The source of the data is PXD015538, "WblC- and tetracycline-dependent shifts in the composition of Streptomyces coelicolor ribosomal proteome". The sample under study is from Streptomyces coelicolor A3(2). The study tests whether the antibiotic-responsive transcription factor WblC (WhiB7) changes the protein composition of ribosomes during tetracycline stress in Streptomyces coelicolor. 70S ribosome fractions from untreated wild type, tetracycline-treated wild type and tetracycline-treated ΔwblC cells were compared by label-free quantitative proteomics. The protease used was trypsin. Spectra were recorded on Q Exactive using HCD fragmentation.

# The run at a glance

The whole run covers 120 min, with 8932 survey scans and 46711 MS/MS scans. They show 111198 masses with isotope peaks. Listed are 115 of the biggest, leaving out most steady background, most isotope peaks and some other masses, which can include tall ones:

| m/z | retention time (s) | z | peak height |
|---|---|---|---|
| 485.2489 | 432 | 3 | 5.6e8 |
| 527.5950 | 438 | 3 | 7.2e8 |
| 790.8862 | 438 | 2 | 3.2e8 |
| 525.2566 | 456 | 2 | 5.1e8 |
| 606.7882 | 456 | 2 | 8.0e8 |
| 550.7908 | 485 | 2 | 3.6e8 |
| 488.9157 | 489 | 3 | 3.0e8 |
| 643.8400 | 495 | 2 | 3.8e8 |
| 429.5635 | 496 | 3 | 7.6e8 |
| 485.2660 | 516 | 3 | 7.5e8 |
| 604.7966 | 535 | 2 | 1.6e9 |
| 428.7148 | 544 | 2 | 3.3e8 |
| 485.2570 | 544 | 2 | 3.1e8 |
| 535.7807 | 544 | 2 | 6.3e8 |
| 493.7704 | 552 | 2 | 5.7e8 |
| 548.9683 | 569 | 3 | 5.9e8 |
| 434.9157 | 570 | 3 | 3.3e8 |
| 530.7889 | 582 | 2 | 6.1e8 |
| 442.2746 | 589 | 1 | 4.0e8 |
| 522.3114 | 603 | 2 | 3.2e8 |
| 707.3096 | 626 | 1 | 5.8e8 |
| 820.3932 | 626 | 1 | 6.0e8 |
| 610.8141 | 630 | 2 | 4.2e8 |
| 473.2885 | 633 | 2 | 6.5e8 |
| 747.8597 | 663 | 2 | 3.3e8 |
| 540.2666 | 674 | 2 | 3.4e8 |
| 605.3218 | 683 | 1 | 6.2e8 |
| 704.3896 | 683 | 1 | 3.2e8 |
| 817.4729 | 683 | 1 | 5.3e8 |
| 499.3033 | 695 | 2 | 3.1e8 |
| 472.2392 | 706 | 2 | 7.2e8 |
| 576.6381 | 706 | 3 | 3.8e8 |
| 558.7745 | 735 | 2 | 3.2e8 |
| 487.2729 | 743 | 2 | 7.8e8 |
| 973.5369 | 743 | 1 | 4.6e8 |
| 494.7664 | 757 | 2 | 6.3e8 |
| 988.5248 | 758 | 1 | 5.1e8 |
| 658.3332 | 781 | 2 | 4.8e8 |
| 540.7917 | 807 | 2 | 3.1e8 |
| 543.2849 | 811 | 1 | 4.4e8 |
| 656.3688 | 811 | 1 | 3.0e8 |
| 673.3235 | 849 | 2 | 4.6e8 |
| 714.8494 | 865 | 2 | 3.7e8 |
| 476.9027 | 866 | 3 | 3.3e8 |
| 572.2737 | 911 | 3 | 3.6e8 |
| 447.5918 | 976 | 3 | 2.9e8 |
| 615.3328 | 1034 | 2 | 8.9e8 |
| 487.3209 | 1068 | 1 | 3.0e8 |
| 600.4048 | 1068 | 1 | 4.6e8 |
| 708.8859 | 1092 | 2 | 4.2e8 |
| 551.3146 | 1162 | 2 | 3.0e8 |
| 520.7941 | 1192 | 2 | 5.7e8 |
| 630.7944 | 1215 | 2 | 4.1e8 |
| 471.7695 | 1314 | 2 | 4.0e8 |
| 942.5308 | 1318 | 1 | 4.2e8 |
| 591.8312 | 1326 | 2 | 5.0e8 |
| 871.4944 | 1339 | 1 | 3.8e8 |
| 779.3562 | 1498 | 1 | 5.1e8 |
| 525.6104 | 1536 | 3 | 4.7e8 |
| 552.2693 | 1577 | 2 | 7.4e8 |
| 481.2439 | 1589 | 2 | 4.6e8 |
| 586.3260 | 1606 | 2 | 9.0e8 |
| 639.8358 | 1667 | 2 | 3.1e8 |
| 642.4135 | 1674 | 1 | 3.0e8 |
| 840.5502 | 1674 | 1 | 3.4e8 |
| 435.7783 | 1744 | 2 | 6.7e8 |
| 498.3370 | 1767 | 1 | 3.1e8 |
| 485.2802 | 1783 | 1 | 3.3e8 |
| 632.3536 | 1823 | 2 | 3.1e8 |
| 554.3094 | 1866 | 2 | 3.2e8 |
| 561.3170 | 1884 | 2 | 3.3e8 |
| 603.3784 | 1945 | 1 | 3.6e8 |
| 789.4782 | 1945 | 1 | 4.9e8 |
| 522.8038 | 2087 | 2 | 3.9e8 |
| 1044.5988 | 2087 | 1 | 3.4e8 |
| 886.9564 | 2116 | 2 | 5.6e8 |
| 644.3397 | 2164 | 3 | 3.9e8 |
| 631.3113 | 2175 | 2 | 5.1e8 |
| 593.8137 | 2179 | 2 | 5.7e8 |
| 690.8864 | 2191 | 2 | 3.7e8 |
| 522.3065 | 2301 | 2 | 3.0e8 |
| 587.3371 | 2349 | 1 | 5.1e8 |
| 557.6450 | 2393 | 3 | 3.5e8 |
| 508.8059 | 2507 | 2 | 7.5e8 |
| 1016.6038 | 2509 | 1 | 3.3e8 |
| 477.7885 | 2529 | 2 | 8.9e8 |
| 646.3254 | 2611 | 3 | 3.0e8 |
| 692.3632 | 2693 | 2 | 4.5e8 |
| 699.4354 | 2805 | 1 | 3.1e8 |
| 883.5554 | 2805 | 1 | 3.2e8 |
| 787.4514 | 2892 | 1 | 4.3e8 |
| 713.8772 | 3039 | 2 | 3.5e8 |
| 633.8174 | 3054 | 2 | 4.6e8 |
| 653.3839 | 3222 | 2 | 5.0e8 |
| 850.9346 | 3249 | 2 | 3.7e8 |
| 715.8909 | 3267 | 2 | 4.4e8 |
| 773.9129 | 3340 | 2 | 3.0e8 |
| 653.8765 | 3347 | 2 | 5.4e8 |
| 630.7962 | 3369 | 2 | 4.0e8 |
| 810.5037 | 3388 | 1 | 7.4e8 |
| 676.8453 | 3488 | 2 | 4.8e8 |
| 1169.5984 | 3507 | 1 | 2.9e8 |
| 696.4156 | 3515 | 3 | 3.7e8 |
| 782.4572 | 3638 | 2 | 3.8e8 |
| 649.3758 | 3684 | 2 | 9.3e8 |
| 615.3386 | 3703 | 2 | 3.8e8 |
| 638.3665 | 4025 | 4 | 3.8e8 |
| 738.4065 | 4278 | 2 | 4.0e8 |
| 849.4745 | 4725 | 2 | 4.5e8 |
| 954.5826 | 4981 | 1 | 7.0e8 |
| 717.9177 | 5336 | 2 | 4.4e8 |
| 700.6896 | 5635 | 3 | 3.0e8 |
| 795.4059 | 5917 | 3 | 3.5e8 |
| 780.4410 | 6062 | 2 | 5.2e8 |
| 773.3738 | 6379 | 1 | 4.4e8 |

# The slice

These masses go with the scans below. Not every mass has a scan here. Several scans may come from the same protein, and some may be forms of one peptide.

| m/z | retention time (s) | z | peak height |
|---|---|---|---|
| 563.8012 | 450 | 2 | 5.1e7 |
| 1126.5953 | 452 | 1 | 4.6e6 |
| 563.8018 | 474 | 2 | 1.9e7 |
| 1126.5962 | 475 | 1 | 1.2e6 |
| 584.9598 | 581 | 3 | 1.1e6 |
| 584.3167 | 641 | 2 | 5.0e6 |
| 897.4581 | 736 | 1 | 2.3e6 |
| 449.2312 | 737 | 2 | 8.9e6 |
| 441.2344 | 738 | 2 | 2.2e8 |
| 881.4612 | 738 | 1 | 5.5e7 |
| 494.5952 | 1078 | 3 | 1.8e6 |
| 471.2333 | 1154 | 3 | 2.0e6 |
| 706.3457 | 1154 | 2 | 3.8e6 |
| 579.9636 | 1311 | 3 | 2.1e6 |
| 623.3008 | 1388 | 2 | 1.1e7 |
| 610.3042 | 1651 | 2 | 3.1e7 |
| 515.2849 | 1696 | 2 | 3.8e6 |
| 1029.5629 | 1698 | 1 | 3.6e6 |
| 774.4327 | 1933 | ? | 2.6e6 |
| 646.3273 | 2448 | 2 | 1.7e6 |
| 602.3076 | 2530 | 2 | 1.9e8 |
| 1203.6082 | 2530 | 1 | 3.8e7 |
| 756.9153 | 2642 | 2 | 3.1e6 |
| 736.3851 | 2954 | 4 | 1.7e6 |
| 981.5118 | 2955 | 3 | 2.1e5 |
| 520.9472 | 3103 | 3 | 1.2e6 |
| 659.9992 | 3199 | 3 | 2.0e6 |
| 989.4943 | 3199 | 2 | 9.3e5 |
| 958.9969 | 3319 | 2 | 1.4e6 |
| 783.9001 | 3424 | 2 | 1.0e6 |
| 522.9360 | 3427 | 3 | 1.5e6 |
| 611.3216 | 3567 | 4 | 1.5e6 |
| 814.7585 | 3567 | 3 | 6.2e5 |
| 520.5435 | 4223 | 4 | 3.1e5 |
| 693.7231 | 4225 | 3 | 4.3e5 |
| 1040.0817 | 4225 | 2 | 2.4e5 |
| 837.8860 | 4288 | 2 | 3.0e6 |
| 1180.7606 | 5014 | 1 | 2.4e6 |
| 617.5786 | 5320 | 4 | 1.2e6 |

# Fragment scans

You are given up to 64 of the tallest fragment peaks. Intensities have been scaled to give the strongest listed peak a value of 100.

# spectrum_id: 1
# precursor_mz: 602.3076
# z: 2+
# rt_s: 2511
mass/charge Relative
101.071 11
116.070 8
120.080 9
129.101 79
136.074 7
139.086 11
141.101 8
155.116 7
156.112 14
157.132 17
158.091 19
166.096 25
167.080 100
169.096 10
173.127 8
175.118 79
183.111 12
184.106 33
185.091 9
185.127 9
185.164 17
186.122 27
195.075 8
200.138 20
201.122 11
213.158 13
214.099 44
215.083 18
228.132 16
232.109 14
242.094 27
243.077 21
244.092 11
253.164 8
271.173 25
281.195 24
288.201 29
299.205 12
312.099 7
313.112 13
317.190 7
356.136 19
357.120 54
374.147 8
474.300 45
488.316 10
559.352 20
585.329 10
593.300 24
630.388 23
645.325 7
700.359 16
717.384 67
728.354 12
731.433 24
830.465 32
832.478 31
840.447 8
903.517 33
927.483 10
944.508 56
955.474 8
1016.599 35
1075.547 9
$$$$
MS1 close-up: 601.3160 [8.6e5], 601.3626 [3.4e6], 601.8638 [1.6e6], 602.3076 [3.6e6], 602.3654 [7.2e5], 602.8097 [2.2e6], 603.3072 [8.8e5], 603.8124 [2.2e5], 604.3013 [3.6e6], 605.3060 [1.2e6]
What each peak is:
ion	m/z
y1 +R	175.118
y2 +L	288.201
y4 +SV	474.300
y6 +NE	717.384
y7 +L	830.465
y8 +N	944.508
y9 +M	1075.547
b3 +QMN	374.147
y1-NH3	158.091
y2-NH3	271.173
y5-H2O	585.329
y6-NH3	700.359
y8-NH3	927.483
b2-H2O	242.094
b2-NH3	243.077
b3-H2O	356.136
b3-NH3	357.120
a1	101.071
a2	232.109
p-H2O(2+)	593.300
internal-VL-CO	185.164
internal-NL-CO	200.138
internal-VL	213.158
internal-NL	228.132
internal-NE	244.092
Peptide: QMNLNESVLR (0.99)

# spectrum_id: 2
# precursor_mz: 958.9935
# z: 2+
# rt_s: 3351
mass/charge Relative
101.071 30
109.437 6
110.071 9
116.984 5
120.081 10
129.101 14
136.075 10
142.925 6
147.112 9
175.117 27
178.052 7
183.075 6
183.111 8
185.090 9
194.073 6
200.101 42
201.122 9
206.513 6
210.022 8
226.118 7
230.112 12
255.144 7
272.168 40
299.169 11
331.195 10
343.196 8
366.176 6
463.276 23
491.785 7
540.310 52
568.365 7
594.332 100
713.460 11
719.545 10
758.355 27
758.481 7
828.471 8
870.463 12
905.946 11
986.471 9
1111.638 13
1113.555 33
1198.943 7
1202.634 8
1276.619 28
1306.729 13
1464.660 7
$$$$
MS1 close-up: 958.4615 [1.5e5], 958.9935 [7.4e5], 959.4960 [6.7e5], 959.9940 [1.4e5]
What each peak is:
ion	m/z
y1 +R	175.117
y2 +P	272.168
y5 +PPQ	594.332
y7 +YL	870.463
y10 +GAD	1113.555
y11 +Y	1276.619
b2 +AQ	200.101
b3 +V	299.169
y2-NH3	255.144
b2-NH3	183.075
internal-VT-H2O	183.111
internal-VT	201.122
internal-PQ	226.118
internal-TQ	230.112
internal-TQL	343.196
imm. Q	101.071
imm. Y	136.075
Peptide: AQVTQLYGADYLPPQPR (0.90)

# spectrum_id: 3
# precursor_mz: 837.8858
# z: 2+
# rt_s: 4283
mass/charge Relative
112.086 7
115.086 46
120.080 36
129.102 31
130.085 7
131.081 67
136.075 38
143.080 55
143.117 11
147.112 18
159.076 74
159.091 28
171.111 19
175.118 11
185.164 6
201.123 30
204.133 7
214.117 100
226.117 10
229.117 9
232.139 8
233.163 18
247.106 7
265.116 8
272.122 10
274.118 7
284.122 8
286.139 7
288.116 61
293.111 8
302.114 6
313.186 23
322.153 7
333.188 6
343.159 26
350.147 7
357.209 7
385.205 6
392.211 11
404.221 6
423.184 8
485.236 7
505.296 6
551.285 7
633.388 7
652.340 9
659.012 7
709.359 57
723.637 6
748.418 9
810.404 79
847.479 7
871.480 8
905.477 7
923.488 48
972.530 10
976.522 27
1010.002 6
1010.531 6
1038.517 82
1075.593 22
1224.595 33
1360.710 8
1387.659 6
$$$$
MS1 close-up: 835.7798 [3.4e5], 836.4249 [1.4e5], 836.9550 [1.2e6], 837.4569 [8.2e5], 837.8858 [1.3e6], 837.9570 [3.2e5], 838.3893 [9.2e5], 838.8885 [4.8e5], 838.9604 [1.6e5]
What each peak is:
ion	m/z
y1 +R	175.118
y2 +G	232.139
y3 +T	333.188
y4 +A	404.221
y5 +F	551.285
y6 +T	652.340
y7 +G	709.359
y8 +T	810.404
y9 +L	923.488
y10 +D	1038.517
y11 +W	1224.595
y12 +Y	1387.659
b2 +SA	159.076
b3 +E	288.116
y9-H2O	905.477
a2	131.081
internal-DL-CO	201.123
internal-DL	229.117
internal-EY-CO	265.116
internal-WD-CO	274.118
internal-EY	293.111
internal-WD	302.114
internal-YW-CO	322.153
internal-YW	350.147
imm. R-NH3	112.086
imm. F	120.080
imm. Y	136.075
imm. W	159.091
Peptide: SAEYWDLTGTFATGR (0.99)

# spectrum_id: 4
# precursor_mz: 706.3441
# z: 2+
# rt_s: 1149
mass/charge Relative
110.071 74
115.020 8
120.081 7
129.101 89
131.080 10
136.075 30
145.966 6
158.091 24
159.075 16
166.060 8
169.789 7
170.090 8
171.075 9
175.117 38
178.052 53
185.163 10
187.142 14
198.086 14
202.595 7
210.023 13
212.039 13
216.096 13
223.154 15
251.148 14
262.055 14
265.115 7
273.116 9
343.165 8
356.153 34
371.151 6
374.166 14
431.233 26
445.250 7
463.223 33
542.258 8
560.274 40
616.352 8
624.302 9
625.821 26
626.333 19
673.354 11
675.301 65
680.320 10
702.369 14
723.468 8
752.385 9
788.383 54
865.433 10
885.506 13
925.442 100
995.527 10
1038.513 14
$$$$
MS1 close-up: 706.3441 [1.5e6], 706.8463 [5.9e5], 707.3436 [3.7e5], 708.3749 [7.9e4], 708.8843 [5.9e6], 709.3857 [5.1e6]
What each peak is:
ion	m/z
y1 +R	175.117
y4 +ANA	431.233
y5 +E	560.274
y6 +D	675.301
y7 +L	788.383
y8 +H	925.442
y8(2+)	463.223
b2 +SA	159.075
b3 +N	273.116
b4 +T	374.166
b6 +LH	624.302
y1-NH3	158.091
y5-H2O	542.258
b4-H2O	356.153
a2	131.080
internal-NT-H2O	198.086
internal-NT	216.096
internal-LH-CO	223.154
internal-LH	251.148
imm. H	110.071
Peptide: SANTLHLDEANAR (0.99)

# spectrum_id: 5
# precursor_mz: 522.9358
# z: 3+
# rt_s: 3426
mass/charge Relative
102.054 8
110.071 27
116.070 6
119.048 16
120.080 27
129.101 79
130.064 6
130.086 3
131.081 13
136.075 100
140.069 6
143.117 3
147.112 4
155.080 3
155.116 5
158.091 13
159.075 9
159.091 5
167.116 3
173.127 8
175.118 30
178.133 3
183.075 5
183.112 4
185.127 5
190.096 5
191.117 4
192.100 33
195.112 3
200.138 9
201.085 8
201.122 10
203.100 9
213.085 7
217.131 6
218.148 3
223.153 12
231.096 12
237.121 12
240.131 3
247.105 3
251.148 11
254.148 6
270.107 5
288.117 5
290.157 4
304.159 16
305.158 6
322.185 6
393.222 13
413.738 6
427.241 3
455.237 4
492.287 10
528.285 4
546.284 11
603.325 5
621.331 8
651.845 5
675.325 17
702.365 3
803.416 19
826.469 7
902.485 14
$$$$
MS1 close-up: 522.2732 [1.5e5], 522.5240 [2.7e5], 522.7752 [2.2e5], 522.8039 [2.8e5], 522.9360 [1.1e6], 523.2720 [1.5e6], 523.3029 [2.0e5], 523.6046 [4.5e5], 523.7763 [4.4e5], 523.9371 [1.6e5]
What each peak is:
ion	m/z
y1 +R	175.118
y2 +E	304.159
y4 +LE	546.284
y5 +E	675.325
y6 +K	803.416
y7 +V	902.485
y11(2+)	651.845
y12(2+) +T	702.365
y1-NH3	158.091
b2-H2O	247.105
a2	237.121
internal-EAS-H2O	270.107
internal-EAS	288.117
imm. E	102.054
imm. Y	136.075
Peptide: YTEASLVKELEER (0.99)

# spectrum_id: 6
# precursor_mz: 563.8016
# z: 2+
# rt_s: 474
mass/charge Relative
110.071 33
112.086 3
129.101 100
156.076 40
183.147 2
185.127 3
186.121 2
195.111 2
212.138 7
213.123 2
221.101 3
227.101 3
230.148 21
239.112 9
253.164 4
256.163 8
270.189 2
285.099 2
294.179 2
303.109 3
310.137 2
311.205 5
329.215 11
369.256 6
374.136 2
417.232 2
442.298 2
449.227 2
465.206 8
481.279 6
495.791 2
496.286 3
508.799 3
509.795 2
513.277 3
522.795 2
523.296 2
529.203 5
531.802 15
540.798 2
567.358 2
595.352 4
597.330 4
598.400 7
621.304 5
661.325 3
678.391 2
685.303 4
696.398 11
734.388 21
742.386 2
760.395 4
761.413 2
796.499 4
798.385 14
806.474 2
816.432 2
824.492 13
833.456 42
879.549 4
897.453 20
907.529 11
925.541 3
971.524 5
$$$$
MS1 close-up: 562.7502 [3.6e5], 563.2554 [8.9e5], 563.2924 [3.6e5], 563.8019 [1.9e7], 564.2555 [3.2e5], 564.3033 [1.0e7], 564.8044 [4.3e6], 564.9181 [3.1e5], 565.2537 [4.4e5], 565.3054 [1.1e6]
What each peak is:
ion	m/z
y1 +H	156.076
y2 +M(ox)	303.109
y4 +PE	529.203
y5 +R	685.303
y6 +L	798.385
y7 +V	897.453
y7(2+)	449.227
y8(2+) +K	513.277
b2 +TK	230.148
b3 +V	329.215
b4 +L	442.298
b5 +R	598.400
b7 +PE	824.492
b8 +M(ox)	971.524
y2-CH4SO	239.112
y2-H2O	285.099
y4-CH4SO	465.206
y5-CH4SO	621.304
y6-CH4SO	734.388
y7-CH4SO	833.456
y7-CH4SO(2+)	417.232
y8-CH4SO(2+)	481.279
b2-H2O	212.138
b2-NH3	213.123
b3-H2O	311.205
b7-H2O	806.474
b8-CH4SO	907.529
a7	796.499
p-CH4SO(2+)	531.802
internal-VLR	369.256
internal-PEM(ox)	374.136
internal-LRPE	496.286
imm. H	110.071
imm. R-NH3	112.086
Peptide: TKVLRPEM(ox)H (0.99)

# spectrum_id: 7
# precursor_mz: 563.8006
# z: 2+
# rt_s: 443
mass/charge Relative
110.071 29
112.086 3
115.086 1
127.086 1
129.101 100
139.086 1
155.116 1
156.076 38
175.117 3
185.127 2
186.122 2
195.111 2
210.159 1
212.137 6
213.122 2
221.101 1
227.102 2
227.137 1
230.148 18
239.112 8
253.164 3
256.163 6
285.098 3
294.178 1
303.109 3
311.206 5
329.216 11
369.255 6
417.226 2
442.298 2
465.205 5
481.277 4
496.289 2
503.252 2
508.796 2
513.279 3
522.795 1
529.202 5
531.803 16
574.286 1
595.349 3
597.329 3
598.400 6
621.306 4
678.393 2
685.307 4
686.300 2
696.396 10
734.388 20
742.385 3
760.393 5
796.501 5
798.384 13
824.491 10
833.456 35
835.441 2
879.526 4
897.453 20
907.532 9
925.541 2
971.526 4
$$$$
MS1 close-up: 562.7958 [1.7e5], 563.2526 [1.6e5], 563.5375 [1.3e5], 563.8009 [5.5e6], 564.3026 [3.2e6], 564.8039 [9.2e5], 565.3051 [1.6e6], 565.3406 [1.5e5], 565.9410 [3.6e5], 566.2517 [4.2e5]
The same precursor as scan 6. The peaks in common include that scan's b8, y1, y2, y4, y5, y6, y7 and y8(2+).
What each peak is:
ion	m/z
y1 +H	156.076
y2 +M(ox)	303.109
y4 +PE	529.202
y5 +R	685.307
y6 +L	798.384
y7 +V	897.453
y8(2+) +K	513.279
b2 +TK	230.148
b3 +V	329.216
b4 +L	442.298
b5 +R	598.400
b7 +PE	824.491
b8 +M(ox)	971.526
y2-CH4SO	239.112
y2-H2O	285.098
y4-CH4SO	465.205
y5-CH4SO	621.306
y6-CH4SO	734.388
y7-CH4SO	833.456
y8-CH4SO(2+)	481.277
b2-H2O	212.137
b2-NH3	213.122
b3-H2O	311.206
b8-CH4SO	907.532
a7	796.501
p-CH4SO(2+)	531.803
internal-VLR	369.255
imm. H	110.071
imm. R-NH3	112.086
Peptide: TKVLRPEM(ox)H (0.99)

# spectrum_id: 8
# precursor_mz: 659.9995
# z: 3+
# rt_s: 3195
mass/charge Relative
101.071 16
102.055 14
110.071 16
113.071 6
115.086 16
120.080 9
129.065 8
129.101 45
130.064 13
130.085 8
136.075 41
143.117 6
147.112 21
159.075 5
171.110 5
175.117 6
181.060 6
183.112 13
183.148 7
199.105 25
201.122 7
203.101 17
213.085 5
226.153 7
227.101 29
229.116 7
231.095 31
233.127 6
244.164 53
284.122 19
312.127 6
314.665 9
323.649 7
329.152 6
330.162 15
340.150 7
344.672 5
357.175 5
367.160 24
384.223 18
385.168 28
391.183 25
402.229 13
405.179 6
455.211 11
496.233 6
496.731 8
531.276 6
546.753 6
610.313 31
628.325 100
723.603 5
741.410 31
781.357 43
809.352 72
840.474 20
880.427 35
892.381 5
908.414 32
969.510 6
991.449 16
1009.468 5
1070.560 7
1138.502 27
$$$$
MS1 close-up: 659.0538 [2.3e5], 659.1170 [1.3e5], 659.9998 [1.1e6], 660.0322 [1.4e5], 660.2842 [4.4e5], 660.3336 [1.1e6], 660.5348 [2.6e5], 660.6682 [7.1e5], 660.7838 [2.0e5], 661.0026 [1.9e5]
What each peak is:
ion	m/z
y1 +K	147.112
y2 +P	244.164
y4 +GT	402.229
y5 +E	531.276
y6 +P	628.325
y6(2+)	314.665
y7 +L	741.410
y8 +V	840.474
y9 +E	969.510
y10 +T	1070.560
b3 +DGR	329.152
b6(2+) +YGP	323.649
b7 +Y	809.352
b7(2+)	405.179
b8 +V	908.414
b9 +T	1009.468
b10 +E	1138.502
y1-H2O	129.101
y1-NH3	130.085
y2-H2O	226.153
y4-H2O	384.223
y6-H2O	610.313
b3-NH3	312.127
b9-H2O	991.449
b9-H2O(2+)	496.233
b9-NH3(2+)	496.731
a7	781.357
a8	880.427
internal-GT	159.075
internal-TP-CO	171.110
internal-VT-H2O	183.112
internal-TP	199.105
internal-VT	201.122
internal-TE-CO	203.101
internal-TE-H2O	213.085
internal-PE	227.101
internal-EV	229.116
internal-TE	231.095
internal-PEG	284.122
internal-VTE	330.162
internal-PEGT	385.168
imm. E	102.055
imm. Y	136.075
Peptide: DGRYGPYVTEVLPEGTPK (0.99)

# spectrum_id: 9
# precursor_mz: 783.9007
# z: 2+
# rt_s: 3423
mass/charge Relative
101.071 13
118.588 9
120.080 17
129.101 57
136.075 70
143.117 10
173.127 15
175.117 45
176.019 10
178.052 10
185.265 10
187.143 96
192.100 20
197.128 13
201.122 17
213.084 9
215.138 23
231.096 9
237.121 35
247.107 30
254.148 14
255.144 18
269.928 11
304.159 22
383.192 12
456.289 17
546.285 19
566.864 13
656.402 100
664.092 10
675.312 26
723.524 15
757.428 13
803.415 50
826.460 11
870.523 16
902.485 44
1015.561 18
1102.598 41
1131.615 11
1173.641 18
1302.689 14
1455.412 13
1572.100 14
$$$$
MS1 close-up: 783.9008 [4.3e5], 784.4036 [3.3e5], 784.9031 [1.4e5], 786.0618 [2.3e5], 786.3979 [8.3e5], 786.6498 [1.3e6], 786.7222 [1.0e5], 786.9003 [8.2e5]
Same neutral mass as scan 5, at another charge and at about the same time. The peaks in common include that scan's y1, y2, y4, y5, y6 and y7.
What each peak is:
ion	m/z
y1 +R	175.117
y2 +E	304.159
y4 +LE	546.285
y5 +E	675.312
y6 +K	803.415
y7 +V	902.485
y8 +L	1015.561
y9 +S	1102.598
y10 +A	1173.641
y11 +E	1302.689
b2-H2O	247.107
a2	237.121
imm. Y	136.075
Peptide: YTEASLVKELEER (0.99)

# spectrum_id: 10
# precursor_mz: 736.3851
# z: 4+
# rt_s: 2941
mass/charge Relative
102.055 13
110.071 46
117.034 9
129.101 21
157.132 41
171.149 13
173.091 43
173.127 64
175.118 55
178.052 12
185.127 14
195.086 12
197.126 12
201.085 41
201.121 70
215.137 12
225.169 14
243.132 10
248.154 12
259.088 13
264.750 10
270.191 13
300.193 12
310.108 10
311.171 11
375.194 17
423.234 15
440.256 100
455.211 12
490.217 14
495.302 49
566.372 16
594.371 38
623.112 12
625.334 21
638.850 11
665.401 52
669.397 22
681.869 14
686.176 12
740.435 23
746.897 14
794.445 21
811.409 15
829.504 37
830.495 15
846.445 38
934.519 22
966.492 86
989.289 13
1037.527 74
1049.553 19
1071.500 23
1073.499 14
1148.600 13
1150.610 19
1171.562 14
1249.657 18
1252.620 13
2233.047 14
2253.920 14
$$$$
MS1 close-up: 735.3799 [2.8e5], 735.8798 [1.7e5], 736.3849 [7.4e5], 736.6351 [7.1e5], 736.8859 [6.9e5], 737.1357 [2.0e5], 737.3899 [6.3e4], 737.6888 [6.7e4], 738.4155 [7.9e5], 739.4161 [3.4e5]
What each peak is:
ion	m/z
y1 +R	175.118
y4 +PPA	440.256
y6 +TK	669.397
y7 +A	740.435
y9 +GH	934.519
y10 +D	1049.553
y11 +V	1148.600
y12 +T	1249.657
y12(2+)	625.334
y13(2+) +I	681.869
y16(2+) +AEE	846.445
b2 +RL	270.191
b4 +PQ	495.302
b4(2+)	248.154
b5 +V	594.371
b6 +A	665.401
b7 +E	794.445
b9 +GD	966.492
b10 +A	1037.527
b11 +L	1150.610
y4-NH3	423.234
a5	566.372
internal-AL-CO	157.132
internal-TA	173.091
internal-TV-CO	173.127
internal-AL	185.127
internal-GH	195.086
internal-LT-H2O	197.126
internal-AE	201.085
internal-TV	201.121
internal-LT	215.137
internal-EI	243.132
internal-EE	259.088
imm. E	102.055
imm. H	110.071
Peptide: RLPQVAEGDALTAEEITVDGHATKPPAR (0.99)

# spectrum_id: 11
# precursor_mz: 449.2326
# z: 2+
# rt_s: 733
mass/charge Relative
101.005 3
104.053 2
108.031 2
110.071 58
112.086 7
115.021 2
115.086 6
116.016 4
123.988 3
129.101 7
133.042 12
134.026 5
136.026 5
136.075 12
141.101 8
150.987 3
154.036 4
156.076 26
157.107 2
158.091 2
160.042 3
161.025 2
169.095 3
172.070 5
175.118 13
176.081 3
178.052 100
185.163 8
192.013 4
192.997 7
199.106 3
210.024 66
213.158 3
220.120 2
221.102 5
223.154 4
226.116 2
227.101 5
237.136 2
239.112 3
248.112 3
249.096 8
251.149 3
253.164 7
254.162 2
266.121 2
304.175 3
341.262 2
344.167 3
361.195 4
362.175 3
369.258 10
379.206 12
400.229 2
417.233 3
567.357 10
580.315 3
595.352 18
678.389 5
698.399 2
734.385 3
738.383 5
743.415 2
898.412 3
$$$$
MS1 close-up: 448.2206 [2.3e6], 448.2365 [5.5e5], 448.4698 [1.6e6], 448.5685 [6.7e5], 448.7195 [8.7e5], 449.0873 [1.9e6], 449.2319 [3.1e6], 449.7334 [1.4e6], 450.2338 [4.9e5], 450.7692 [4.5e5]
Compared with scan 7, the neutral mass is about 229.14 Da lighter. Recurring here: scan 7's y1. Shifted by that mass: that scan's b4 to 213.158 (b2 here), b5 to 369.258 (b3 here), b7 to 595.352 (b5 here).
What each peak is:
ion	m/z
y1 +H	156.076
b2 +VL	213.158
b3 +R	369.258
b5 +PE	595.352
y2-CH4SO	239.112
b6-CH4SO	678.389
a2	185.163
a3	341.262
p-CH4SO(2+)	417.233
imm. M	104.053
imm. H	110.071
imm. R-NH3	112.086
Peptide: VLRPEM(ox)H (0.95)

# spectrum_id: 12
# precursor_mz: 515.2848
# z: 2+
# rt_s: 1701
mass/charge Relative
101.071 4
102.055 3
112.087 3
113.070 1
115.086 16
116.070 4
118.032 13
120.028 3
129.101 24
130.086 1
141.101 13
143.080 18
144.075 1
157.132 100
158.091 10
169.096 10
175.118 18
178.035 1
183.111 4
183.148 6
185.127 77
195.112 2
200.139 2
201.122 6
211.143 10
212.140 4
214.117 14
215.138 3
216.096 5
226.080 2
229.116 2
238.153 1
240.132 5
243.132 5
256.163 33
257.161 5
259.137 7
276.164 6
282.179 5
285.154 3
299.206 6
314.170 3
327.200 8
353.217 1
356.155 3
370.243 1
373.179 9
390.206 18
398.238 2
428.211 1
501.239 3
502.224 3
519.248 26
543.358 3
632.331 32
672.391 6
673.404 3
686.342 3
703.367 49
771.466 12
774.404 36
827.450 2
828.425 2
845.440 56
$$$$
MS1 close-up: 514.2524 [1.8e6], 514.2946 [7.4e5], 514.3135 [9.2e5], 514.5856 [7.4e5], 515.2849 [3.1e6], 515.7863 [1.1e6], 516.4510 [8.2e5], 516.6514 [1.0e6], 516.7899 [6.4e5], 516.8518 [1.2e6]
What each peak is:
ion	m/z
y1 +R	175.118
y2 +T	276.164
y3 +N	390.206
y4 +E	519.248
y5 +L	632.331
y6 +A	703.367
y7 +A	774.404
y8 +A	845.440
b2 +AL	185.127
b3 +A	256.163
b4 +A	327.200
b5 +A	398.238
y1-NH3	158.091
y2-NH3	259.137
y3-NH3	373.179
y4-H2O	501.239
y4-NH3	502.224
y6-NH3	686.342
b3-H2O	238.153
a2	157.132
a4	299.206
a5	370.243
internal-AA-CO	115.086
internal-AA	143.080
internal-AAA	214.117
internal-LE-CO	215.138
internal-NT	216.096
internal-LE	243.132
internal-ALE	314.170
internal-ALEN	428.211
imm. E	102.055
imm. R-NH3	112.087
Peptide: ALAAALENTR (0.99)

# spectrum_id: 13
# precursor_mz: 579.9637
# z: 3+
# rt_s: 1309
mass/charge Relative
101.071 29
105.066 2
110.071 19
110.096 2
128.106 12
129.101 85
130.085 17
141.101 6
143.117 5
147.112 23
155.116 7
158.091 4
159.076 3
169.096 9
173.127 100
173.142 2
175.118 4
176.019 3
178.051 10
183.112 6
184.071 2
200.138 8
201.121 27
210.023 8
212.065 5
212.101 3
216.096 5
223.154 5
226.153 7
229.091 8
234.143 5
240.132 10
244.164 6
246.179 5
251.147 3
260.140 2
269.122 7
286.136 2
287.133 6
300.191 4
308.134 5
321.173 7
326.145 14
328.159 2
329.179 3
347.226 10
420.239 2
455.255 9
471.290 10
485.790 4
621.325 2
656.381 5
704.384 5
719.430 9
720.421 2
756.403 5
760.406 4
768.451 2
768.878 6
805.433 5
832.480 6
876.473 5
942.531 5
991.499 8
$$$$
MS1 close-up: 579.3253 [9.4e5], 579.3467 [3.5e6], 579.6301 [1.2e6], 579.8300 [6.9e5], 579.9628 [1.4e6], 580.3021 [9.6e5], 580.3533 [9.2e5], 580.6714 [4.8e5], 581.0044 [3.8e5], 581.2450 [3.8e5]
What each peak is:
ion	m/z
y1 +K	147.112
y2 +V	246.179
y3 +T	347.226
y7	704.384
y8 +T	805.433
y9 +A	876.473
y10 +D	991.499
y15(2+)	768.878
b2 +TV	201.121
y1-H2O	129.101
y1-NH3	130.085
b2-H2O	183.112
a2	173.127
a3	244.164
internal-ASQ-H2O	269.122
internal-ASQ	287.133
internal-VTV	300.191
imm. Q	101.071
Peptide: TVASQMKDATGNSVTVK picked at isotope +1 (0.99)

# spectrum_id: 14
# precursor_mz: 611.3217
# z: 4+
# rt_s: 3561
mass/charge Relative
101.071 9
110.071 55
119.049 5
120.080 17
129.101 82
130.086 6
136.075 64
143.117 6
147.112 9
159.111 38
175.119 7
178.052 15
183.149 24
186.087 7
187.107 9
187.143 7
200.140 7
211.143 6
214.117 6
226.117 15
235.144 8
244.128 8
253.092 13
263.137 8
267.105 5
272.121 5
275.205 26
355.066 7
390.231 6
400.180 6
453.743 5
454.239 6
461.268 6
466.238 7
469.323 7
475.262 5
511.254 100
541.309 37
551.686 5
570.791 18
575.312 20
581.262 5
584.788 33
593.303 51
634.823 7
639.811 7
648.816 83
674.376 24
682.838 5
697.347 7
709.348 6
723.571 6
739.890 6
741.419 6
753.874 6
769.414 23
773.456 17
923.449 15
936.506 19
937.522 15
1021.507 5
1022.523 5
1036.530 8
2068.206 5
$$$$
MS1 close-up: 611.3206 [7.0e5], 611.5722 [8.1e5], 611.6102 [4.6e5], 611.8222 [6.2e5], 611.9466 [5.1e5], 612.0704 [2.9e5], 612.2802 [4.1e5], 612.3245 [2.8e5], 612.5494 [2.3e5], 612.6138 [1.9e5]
What each peak is:
ion	m/z
y1 +K	147.112
y2 +K	275.205
y3 +D	390.231
y4 +A	461.268
y5 +N	575.312
y6 +V	674.376
y7 +V	773.456
y8 +Y	936.506
b5	541.309
b7 +VE	769.414
b8(2+) +H	453.743
b9 +D	1021.507
b9(2+)	511.254
b10(2+) +F	584.788
b11(2+) +Q	648.816
b12(2+) +P	697.347
b13(2+) +I	753.874
y1-H2O	129.101
y1-NH3	130.086
y3-NH3(2+)	187.107
b11-H2O(2+)	639.811
a7	741.419
internal-PI-CO	183.149
internal-NA	186.087
internal-PI	211.143
internal-VN	214.117
internal-QP	226.117
internal-YV-CO	235.144
internal-DK	244.128
internal-HD	253.092
internal-YV	263.137
internal-EH	267.105
internal-GVD	272.121
internal-VNAD	400.180
imm. Q	101.071
imm. H	110.071
imm. F	120.080
imm. Y	136.075
Peptide: RLGVDVEHDFQPIYVVNADKK (0.99)

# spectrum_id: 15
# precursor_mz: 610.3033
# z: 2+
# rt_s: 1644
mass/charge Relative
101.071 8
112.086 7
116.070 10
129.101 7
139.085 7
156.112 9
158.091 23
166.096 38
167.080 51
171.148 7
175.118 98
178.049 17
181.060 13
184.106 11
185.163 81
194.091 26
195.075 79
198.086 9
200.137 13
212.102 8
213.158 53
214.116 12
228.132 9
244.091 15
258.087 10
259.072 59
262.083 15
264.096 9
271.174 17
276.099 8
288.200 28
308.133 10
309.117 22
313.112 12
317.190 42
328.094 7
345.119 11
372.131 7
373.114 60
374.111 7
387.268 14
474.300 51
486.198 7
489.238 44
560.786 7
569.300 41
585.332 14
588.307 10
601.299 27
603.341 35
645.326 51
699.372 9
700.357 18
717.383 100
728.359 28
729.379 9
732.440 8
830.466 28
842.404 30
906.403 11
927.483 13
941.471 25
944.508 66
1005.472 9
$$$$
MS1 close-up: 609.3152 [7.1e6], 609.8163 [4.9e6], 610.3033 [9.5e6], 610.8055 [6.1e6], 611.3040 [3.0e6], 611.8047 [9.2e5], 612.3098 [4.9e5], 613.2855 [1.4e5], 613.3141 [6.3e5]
Against scan 1, this peptide measures about 15.99 Da heavier. The peaks in common include scan 1's y1, y2, y4, y6, y7 and y8.
What each peak is:
ion	m/z
y1 +R	175.118
y2 +L	288.200
y3 +V	387.268
y4 +S	474.300
y5 +E	603.341
y6 +N	717.383
y7 +L	830.466
y8 +N	944.508
b2 +QM(ox)	276.099
y1-NH3	158.091
y2-NH3	271.174
y5-H2O	585.332
y6-H2O	699.372
y6-NH3	700.357
y8-NH3	927.483
b2-CH4SO	212.102
b2-H2O	258.087
b2-NH3	259.072
b3-H2O	372.131
b3-NH3	373.114
b4-NH3	486.198
a1	101.071
p-H2O(2+)	601.299
internal-NL-CO	200.137
internal-NL	228.132
internal-NE	244.091
internal-M(ox)N	262.083
imm. R-NH3	112.086
Peptide: QM(ox)NLNESVLR (0.99)
Probable co-eluting peptide: IVVNM(ox)GVGDAAR, 2+, precursor 609.32. Ions: b2 213.158, y3 317.190, y5 489.238, y6 588.307, y7 645.326, y9 906.403, y10 1005.472

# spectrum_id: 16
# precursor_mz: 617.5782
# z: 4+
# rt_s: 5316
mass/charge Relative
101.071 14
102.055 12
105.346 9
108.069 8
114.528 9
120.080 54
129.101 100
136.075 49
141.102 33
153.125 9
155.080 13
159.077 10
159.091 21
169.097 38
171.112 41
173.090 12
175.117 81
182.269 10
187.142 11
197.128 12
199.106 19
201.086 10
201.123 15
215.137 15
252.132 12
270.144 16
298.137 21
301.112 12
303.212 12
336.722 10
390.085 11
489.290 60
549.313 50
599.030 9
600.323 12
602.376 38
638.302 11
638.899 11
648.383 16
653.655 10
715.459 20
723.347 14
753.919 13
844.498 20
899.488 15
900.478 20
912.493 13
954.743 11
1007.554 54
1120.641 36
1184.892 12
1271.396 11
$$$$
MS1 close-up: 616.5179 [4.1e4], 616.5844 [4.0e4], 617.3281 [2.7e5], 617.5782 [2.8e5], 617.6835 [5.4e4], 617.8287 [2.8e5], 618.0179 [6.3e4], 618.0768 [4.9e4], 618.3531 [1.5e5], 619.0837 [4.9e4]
What each peak is:
ion	m/z
y1 +R	175.117
y2 +K	303.212
y3 +W	489.290
y4 +I	602.376
y5 +L	715.459
y6 +E	844.498
y7 +Y	1007.554
y8 +L	1120.641
b2 +TP	199.106
b3 +A	270.144
y11-NH3(2+)	753.919
b3-H2O	252.132
a2	171.112
internal-PA-CO	141.102
internal-TG	159.077
internal-PA	169.097
internal-AE-CO	173.090
internal-LT-CO	187.142
internal-LT-H2O	197.128
internal-AE	201.086
internal-LT	215.137
internal-PAE	298.137
internal-GDQ	301.112
imm. Q	101.071
imm. E	102.055
imm. F	120.080
imm. Y	136.075
imm. W	159.091
Peptide: TPAETGLTGDQFKLYELIWKR picked at isotope +1 (0.98)

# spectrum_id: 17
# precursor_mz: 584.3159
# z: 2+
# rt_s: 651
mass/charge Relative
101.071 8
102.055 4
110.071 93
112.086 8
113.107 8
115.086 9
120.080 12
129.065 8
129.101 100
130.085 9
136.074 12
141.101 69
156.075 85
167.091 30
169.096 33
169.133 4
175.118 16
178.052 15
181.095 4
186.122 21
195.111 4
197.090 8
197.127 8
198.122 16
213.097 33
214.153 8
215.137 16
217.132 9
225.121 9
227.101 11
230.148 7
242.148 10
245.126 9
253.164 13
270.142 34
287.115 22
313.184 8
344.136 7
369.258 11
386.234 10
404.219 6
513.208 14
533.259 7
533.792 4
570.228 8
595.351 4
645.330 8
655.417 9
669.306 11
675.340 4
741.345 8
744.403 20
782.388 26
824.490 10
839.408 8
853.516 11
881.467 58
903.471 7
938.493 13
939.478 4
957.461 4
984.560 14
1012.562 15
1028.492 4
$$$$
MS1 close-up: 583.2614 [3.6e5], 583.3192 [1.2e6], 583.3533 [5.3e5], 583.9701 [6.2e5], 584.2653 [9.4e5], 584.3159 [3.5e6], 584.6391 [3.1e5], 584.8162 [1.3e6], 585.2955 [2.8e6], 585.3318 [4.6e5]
Relative to scan 6, this peptide measures about 41.03 Da heavier. Recurring here: that scan's y1. Moved by the same mass, divided by the ion's charge: scan 6's b8 to 1012.562, y8(2+) to 533.792.
What each peak is:
ion	m/z
y1 +H	156.075
y2 +M	287.115
y4 +PE	513.208
y5 +R	669.306
y6 +L	782.388
y7 +V	881.467
y8(2+) +K(cam)	533.792
b3 +TK(cam)V	386.234
b5 +LR	655.417
b8 +PEM	1012.562
b2-NH3	270.142
a8	984.560
internal-VLR	369.258
imm. E	102.055
imm. H	110.071
imm. R-NH3	112.086
Peptide: TK(cam)VLRPEMH (0.70); else anything else (0.30)

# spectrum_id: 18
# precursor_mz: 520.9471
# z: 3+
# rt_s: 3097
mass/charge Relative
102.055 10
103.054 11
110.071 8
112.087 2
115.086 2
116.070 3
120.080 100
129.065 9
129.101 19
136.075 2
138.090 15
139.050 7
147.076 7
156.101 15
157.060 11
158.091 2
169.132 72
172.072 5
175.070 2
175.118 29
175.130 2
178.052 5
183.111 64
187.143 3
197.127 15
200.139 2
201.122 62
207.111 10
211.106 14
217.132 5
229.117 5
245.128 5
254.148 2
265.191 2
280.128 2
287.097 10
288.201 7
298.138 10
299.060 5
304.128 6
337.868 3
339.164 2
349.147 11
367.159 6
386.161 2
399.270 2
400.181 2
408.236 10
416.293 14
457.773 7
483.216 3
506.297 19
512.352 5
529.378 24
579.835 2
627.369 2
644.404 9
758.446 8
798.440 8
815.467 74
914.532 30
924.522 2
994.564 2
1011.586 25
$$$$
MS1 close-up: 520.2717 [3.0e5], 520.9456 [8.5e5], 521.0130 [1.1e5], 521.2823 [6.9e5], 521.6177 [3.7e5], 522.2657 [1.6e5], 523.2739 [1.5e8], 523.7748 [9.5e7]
What each peak is:
ion	m/z
y1 +R	175.118
y2 +L	288.201
y3 +K	416.293
y4 +I	529.378
y4(2+)	265.191
y5 +D	644.404
y6 +N	758.446
y7 +G	815.467
y7(2+)	408.236
y8 +V	914.532
y8(2+)	457.773
y9 +P	1011.586
y9(2+)	506.297
y10(2+) +F	579.835
b2 +EV	229.117
y1-NH3	158.091
y3-NH3	399.270
y3-NH3(2+)	200.139
y4-NH3	512.352
y7-NH3	798.440
y9-NH3	994.564
b2-H2O	211.106
b3-H2O	298.138
a1	102.055
a2	201.122
internal-SS-CO	147.076
internal-SS-H2O	157.060
internal-PV-CO	169.132
internal-SS	175.070
internal-PV	197.127
internal-FP-CO	217.132
internal-FP	245.128
internal-PVG	254.148
internal-GND	287.097
internal-VGND	386.161
internal-GNDI	400.181
internal-PVGND	483.216
imm. R-NH3	112.087
imm. F	120.080
Peptide: EVSSFPVGNDIKLR (0.99)

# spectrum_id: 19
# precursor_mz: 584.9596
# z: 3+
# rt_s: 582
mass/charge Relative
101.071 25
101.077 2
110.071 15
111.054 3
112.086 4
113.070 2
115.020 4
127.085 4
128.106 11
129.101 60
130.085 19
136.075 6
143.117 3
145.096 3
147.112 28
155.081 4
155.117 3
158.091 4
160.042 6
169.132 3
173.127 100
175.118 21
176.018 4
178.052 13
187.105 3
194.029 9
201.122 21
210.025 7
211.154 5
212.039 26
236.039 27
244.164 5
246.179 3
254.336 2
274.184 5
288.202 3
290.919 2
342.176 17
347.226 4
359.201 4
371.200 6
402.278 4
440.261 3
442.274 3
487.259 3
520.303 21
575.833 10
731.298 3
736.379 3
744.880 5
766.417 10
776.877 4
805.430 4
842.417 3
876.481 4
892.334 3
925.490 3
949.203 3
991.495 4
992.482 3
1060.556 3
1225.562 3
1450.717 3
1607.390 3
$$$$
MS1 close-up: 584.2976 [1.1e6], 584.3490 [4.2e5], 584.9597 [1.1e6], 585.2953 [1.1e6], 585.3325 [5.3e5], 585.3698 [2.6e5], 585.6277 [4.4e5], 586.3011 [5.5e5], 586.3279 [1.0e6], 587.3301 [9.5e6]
What each peak is:
ion	m/z
y1 +K	147.112
y2 +V	246.179
y3 +T	347.226
y8	805.430
y9 +A	876.481
y10 +D	991.495
y15(2+)	776.877
b2 +TV	201.122
y1-H2O	129.101
y1-NH3	130.085
y15-CH4SO(2+)	744.880
a2	173.127
a3	244.164
imm. Q	101.071
Peptide: TVASQM(ox)KDATGNSVTVK (0.99)

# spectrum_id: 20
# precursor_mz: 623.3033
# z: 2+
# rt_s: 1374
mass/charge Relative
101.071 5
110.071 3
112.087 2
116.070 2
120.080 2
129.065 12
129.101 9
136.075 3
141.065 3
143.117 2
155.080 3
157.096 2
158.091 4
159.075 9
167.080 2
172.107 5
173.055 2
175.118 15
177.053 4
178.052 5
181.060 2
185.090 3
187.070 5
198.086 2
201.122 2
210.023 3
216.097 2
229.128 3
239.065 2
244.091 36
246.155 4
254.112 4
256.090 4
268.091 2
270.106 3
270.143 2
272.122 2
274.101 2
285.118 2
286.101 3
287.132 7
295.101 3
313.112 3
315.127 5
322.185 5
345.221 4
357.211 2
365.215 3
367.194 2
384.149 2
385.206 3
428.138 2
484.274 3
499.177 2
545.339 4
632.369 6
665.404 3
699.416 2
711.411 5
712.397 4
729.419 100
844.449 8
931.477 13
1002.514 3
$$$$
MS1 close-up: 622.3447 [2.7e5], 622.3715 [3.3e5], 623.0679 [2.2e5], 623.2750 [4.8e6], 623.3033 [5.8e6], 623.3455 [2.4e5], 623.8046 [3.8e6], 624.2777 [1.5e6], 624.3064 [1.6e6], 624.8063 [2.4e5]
What each peak is:
ion	m/z
y1 +R	175.118
y2 +A	246.155
y3 +V	345.221
y5 +SL	545.339
y6 +S	632.369
y7 +P	729.419
y7(2+)	365.215
y8 +D	844.449
y9 +S	931.477
y10 +A	1002.514
b2 +AG	129.065
b3 +D	244.091
b4 +A	315.127
y1-NH3	158.091
y2-NH3	229.128
y7-H2O	711.411
y7-NH3	712.397
b5-H2O	384.149
b6-H2O	499.177
a2	101.071
a3	216.097
a4	287.132
internal-AS-H2O	141.065
internal-PS-CO	157.096
internal-AS	159.075
internal-PS-H2O	167.080
internal-GD	173.055
internal-PS	185.090
internal-DA	187.070
internal-SL	201.122
internal-PSS-H2O	254.112
internal-DAS-H2O	256.090
internal-PSS	272.122
internal-DAS	274.101
internal-PSSL	385.206
internal-PSSLV	484.274
imm. R-NH3	112.087
Peptide: AGDASDPSSLVAR (0.99)

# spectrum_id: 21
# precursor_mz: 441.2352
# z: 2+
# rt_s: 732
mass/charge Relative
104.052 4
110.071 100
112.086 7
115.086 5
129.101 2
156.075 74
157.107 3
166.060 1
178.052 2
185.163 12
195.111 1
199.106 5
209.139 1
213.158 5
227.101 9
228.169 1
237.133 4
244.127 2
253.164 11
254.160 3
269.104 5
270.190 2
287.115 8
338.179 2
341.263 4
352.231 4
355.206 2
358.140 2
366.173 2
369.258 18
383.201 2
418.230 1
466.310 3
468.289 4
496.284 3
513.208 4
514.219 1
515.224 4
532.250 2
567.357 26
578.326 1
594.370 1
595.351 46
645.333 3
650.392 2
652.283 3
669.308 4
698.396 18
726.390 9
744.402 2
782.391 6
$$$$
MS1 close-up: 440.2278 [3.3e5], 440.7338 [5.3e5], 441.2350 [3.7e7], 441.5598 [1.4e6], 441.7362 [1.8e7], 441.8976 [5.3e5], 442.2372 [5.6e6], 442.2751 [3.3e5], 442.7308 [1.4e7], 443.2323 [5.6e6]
Compared with scan 11, this peptide measures about 15.99 Da lighter. The peaks in common include that scan's b2, b3, b5 and y1.
What each peak is:
ion	m/z
y1 +H	156.075
y2 +M	287.115
y4 +PE	513.208
y5 +R	669.308
y6 +L	782.391
b2 +VL	213.158
b3 +R	369.258
b4 +P	466.310
b5 +E	595.351
b6 +M	726.390
y2-H2O	269.104
y5-NH3	652.283
b3-NH3	352.231
b5-NH3	578.326
a2	185.163
a3	341.263
a5	567.357
a6	698.396
internal-PE-CO	199.106
internal-PE	227.101
internal-RP	254.160
internal-LR	270.190
internal-PEM	358.140
internal-RPE	383.201
internal-LRPE	496.284
imm. M	104.052
imm. H	110.071
imm. R-NH3	112.086
Peptide: VLRPEMH (0.99)

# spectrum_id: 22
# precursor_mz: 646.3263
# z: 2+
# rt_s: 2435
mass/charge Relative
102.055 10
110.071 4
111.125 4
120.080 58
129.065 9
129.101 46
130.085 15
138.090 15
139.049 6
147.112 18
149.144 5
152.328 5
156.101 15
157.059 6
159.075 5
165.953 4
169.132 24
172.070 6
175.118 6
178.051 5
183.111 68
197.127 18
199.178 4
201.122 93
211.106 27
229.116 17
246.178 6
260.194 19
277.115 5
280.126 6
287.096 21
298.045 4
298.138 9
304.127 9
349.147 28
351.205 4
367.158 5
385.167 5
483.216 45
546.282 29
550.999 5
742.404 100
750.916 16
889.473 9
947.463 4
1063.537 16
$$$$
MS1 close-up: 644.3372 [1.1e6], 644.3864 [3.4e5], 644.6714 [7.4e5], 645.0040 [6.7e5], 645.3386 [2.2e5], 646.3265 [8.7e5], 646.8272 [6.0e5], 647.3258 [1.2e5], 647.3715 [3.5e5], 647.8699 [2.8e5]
Relative to scan 18, this peptide measures about 269.18 Da lighter. Recurring here: scan 18's b2. Shifted by that mass: that scan's y3 to 147.112 (y1 here), y4 to 260.194 (y2 here), y7 to 546.282 (y5 here), y9 to 742.404 (y7 here).
What each peak is:
ion	m/z
y1 +K	147.112
y2 +I	260.194
y5 +GND	546.282
y7 +PV	742.404
y8 +F	889.473
y10 +SS	1063.537
b2 +EV	229.116
y1-H2O	129.101
y1-NH3	130.085
b2-H2O	211.106
b3-H2O	298.138
b4-H2O	385.167
a1	102.055
a2	201.122
internal-PV-CO	169.132
internal-GN	172.070
internal-PV	197.127
internal-GND	287.096
internal-PVGND	483.216
imm. F	120.080
Peptide: EVSSFPVGNDIK (0.99)

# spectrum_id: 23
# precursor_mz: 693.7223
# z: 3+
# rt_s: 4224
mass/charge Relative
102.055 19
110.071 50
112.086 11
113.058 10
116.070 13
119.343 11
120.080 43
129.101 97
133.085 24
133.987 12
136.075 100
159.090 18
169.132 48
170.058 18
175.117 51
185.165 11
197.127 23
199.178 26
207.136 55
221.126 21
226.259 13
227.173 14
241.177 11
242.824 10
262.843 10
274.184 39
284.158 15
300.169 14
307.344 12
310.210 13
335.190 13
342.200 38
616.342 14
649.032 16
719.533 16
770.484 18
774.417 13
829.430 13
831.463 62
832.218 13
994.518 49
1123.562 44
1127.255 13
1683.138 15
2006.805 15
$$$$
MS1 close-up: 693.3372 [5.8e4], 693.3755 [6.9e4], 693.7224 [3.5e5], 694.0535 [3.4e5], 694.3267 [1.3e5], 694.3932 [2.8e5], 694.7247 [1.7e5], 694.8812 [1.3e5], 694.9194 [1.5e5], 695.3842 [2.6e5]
What each peak is:
ion	m/z
y6	770.484
b2 +IL	227.173
b3 +D	342.200
b7	831.463
b8 +Y	994.518
b9 +E	1123.562
y1-H2O	129.101
a2	199.178
internal-VSP	284.158
internal-PVL	310.210
imm. E	102.055
imm. R-NH3	112.086
imm. Y	136.075
imm. W	159.090
Peptide: ILDRLYGYEVSPVLWKK (0.90)

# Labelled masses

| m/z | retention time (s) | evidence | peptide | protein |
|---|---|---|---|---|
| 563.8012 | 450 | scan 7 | TKVLRPEM(ox)H | rpsF |
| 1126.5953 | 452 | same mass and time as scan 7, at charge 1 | TKVLRPEM(ox)H | rpsF |
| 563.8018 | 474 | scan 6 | TKVLRPEM(ox)H | rpsF |
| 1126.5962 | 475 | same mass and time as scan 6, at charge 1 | TKVLRPEM(ox)H | rpsF |
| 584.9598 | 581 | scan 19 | TVASQM(ox)KDATGNSVTVK | topA |
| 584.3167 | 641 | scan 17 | TK(cam)VLRPEMH (uncertain) | rpsF, if the peptide is right |
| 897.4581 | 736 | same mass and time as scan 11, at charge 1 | VLRPEM(ox)H | rpsF |
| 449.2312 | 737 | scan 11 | VLRPEM(ox)H | rpsF |
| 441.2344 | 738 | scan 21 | VLRPEMH | rpsF |
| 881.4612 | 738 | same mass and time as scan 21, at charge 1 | VLRPEMH | rpsF |
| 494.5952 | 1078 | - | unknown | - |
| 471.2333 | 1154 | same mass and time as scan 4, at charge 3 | SANTLHLDEANAR | topA |
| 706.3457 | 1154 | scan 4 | SANTLHLDEANAR | topA |
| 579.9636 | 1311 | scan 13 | TVASQMKDATGNSVTVK picked at isotope +1 | topA |
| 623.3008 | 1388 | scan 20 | AGDASDPSSLVAR | topA |
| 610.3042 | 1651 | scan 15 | QM(ox)NLNESVLR | rpsF |
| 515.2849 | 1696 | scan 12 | ALAAALENTR | topA |
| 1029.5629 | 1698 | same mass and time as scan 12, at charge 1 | ALAAALENTR | topA |
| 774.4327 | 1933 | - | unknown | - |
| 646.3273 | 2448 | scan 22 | EVSSFPVGNDIK | topA |
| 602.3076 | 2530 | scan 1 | QMNLNESVLR | rpsF |
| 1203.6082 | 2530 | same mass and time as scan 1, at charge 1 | QMNLNESVLR | rpsF |
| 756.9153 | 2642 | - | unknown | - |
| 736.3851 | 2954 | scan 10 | RLPQVAEGDALTAEEITVDGHATKPPAR | topA |
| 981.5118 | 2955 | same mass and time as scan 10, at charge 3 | RLPQVAEGDALTAEEITVDGHATKPPAR | topA |
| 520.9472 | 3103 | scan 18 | EVSSFPVGNDIKLR | topA |
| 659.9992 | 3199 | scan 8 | DGRYGPYVTEVLPEGTPK | topA |
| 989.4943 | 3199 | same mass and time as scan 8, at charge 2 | DGRYGPYVTEVLPEGTPK | topA |
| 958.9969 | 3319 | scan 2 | AQVTQLYGADYLPPQPR | topA |
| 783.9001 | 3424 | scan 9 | YTEASLVKELEER | topA |
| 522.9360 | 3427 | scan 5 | YTEASLVKELEER | topA |
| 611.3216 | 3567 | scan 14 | RLGVDVEHDFQPIYVVNADKK | topA |
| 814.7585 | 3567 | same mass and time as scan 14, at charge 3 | RLGVDVEHDFQPIYVVNADKK | topA |
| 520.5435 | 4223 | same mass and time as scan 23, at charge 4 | ILDRLYGYEVSPVLWKK | topA |
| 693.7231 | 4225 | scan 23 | ILDRLYGYEVSPVLWKK | topA |
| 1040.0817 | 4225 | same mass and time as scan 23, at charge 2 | ILDRLYGYEVSPVLWKK | topA |
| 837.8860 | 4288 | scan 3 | SAEYWDLTGTFATGR | topA |
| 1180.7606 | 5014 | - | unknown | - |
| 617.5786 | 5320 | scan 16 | TPAETGLTGDQFKLYELIWKR picked at isotope +1 | topA |

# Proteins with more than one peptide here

- Scans 1, 6, 7, 11, 15 and 21: 3 peptides of Small ribosomal subunit protein bS6 (rpsF, Q9X8U2). These scans cover residues 78-96 of its 96 residues. Scan 17 may belong here too.
- Scans 2, 3, 4, 5, 8, 9, 10, 12, 13, 14, 16, 18, 19, 20, 22 and 23: 14 peptides of DNA topoisomerase 1 (topA, Q9X909). These scans cover residues 63-83, 162-178, 208-235, 258-280, 352-368, 393-430, 476-516, 635-648 and 712-729 of its 952 residues.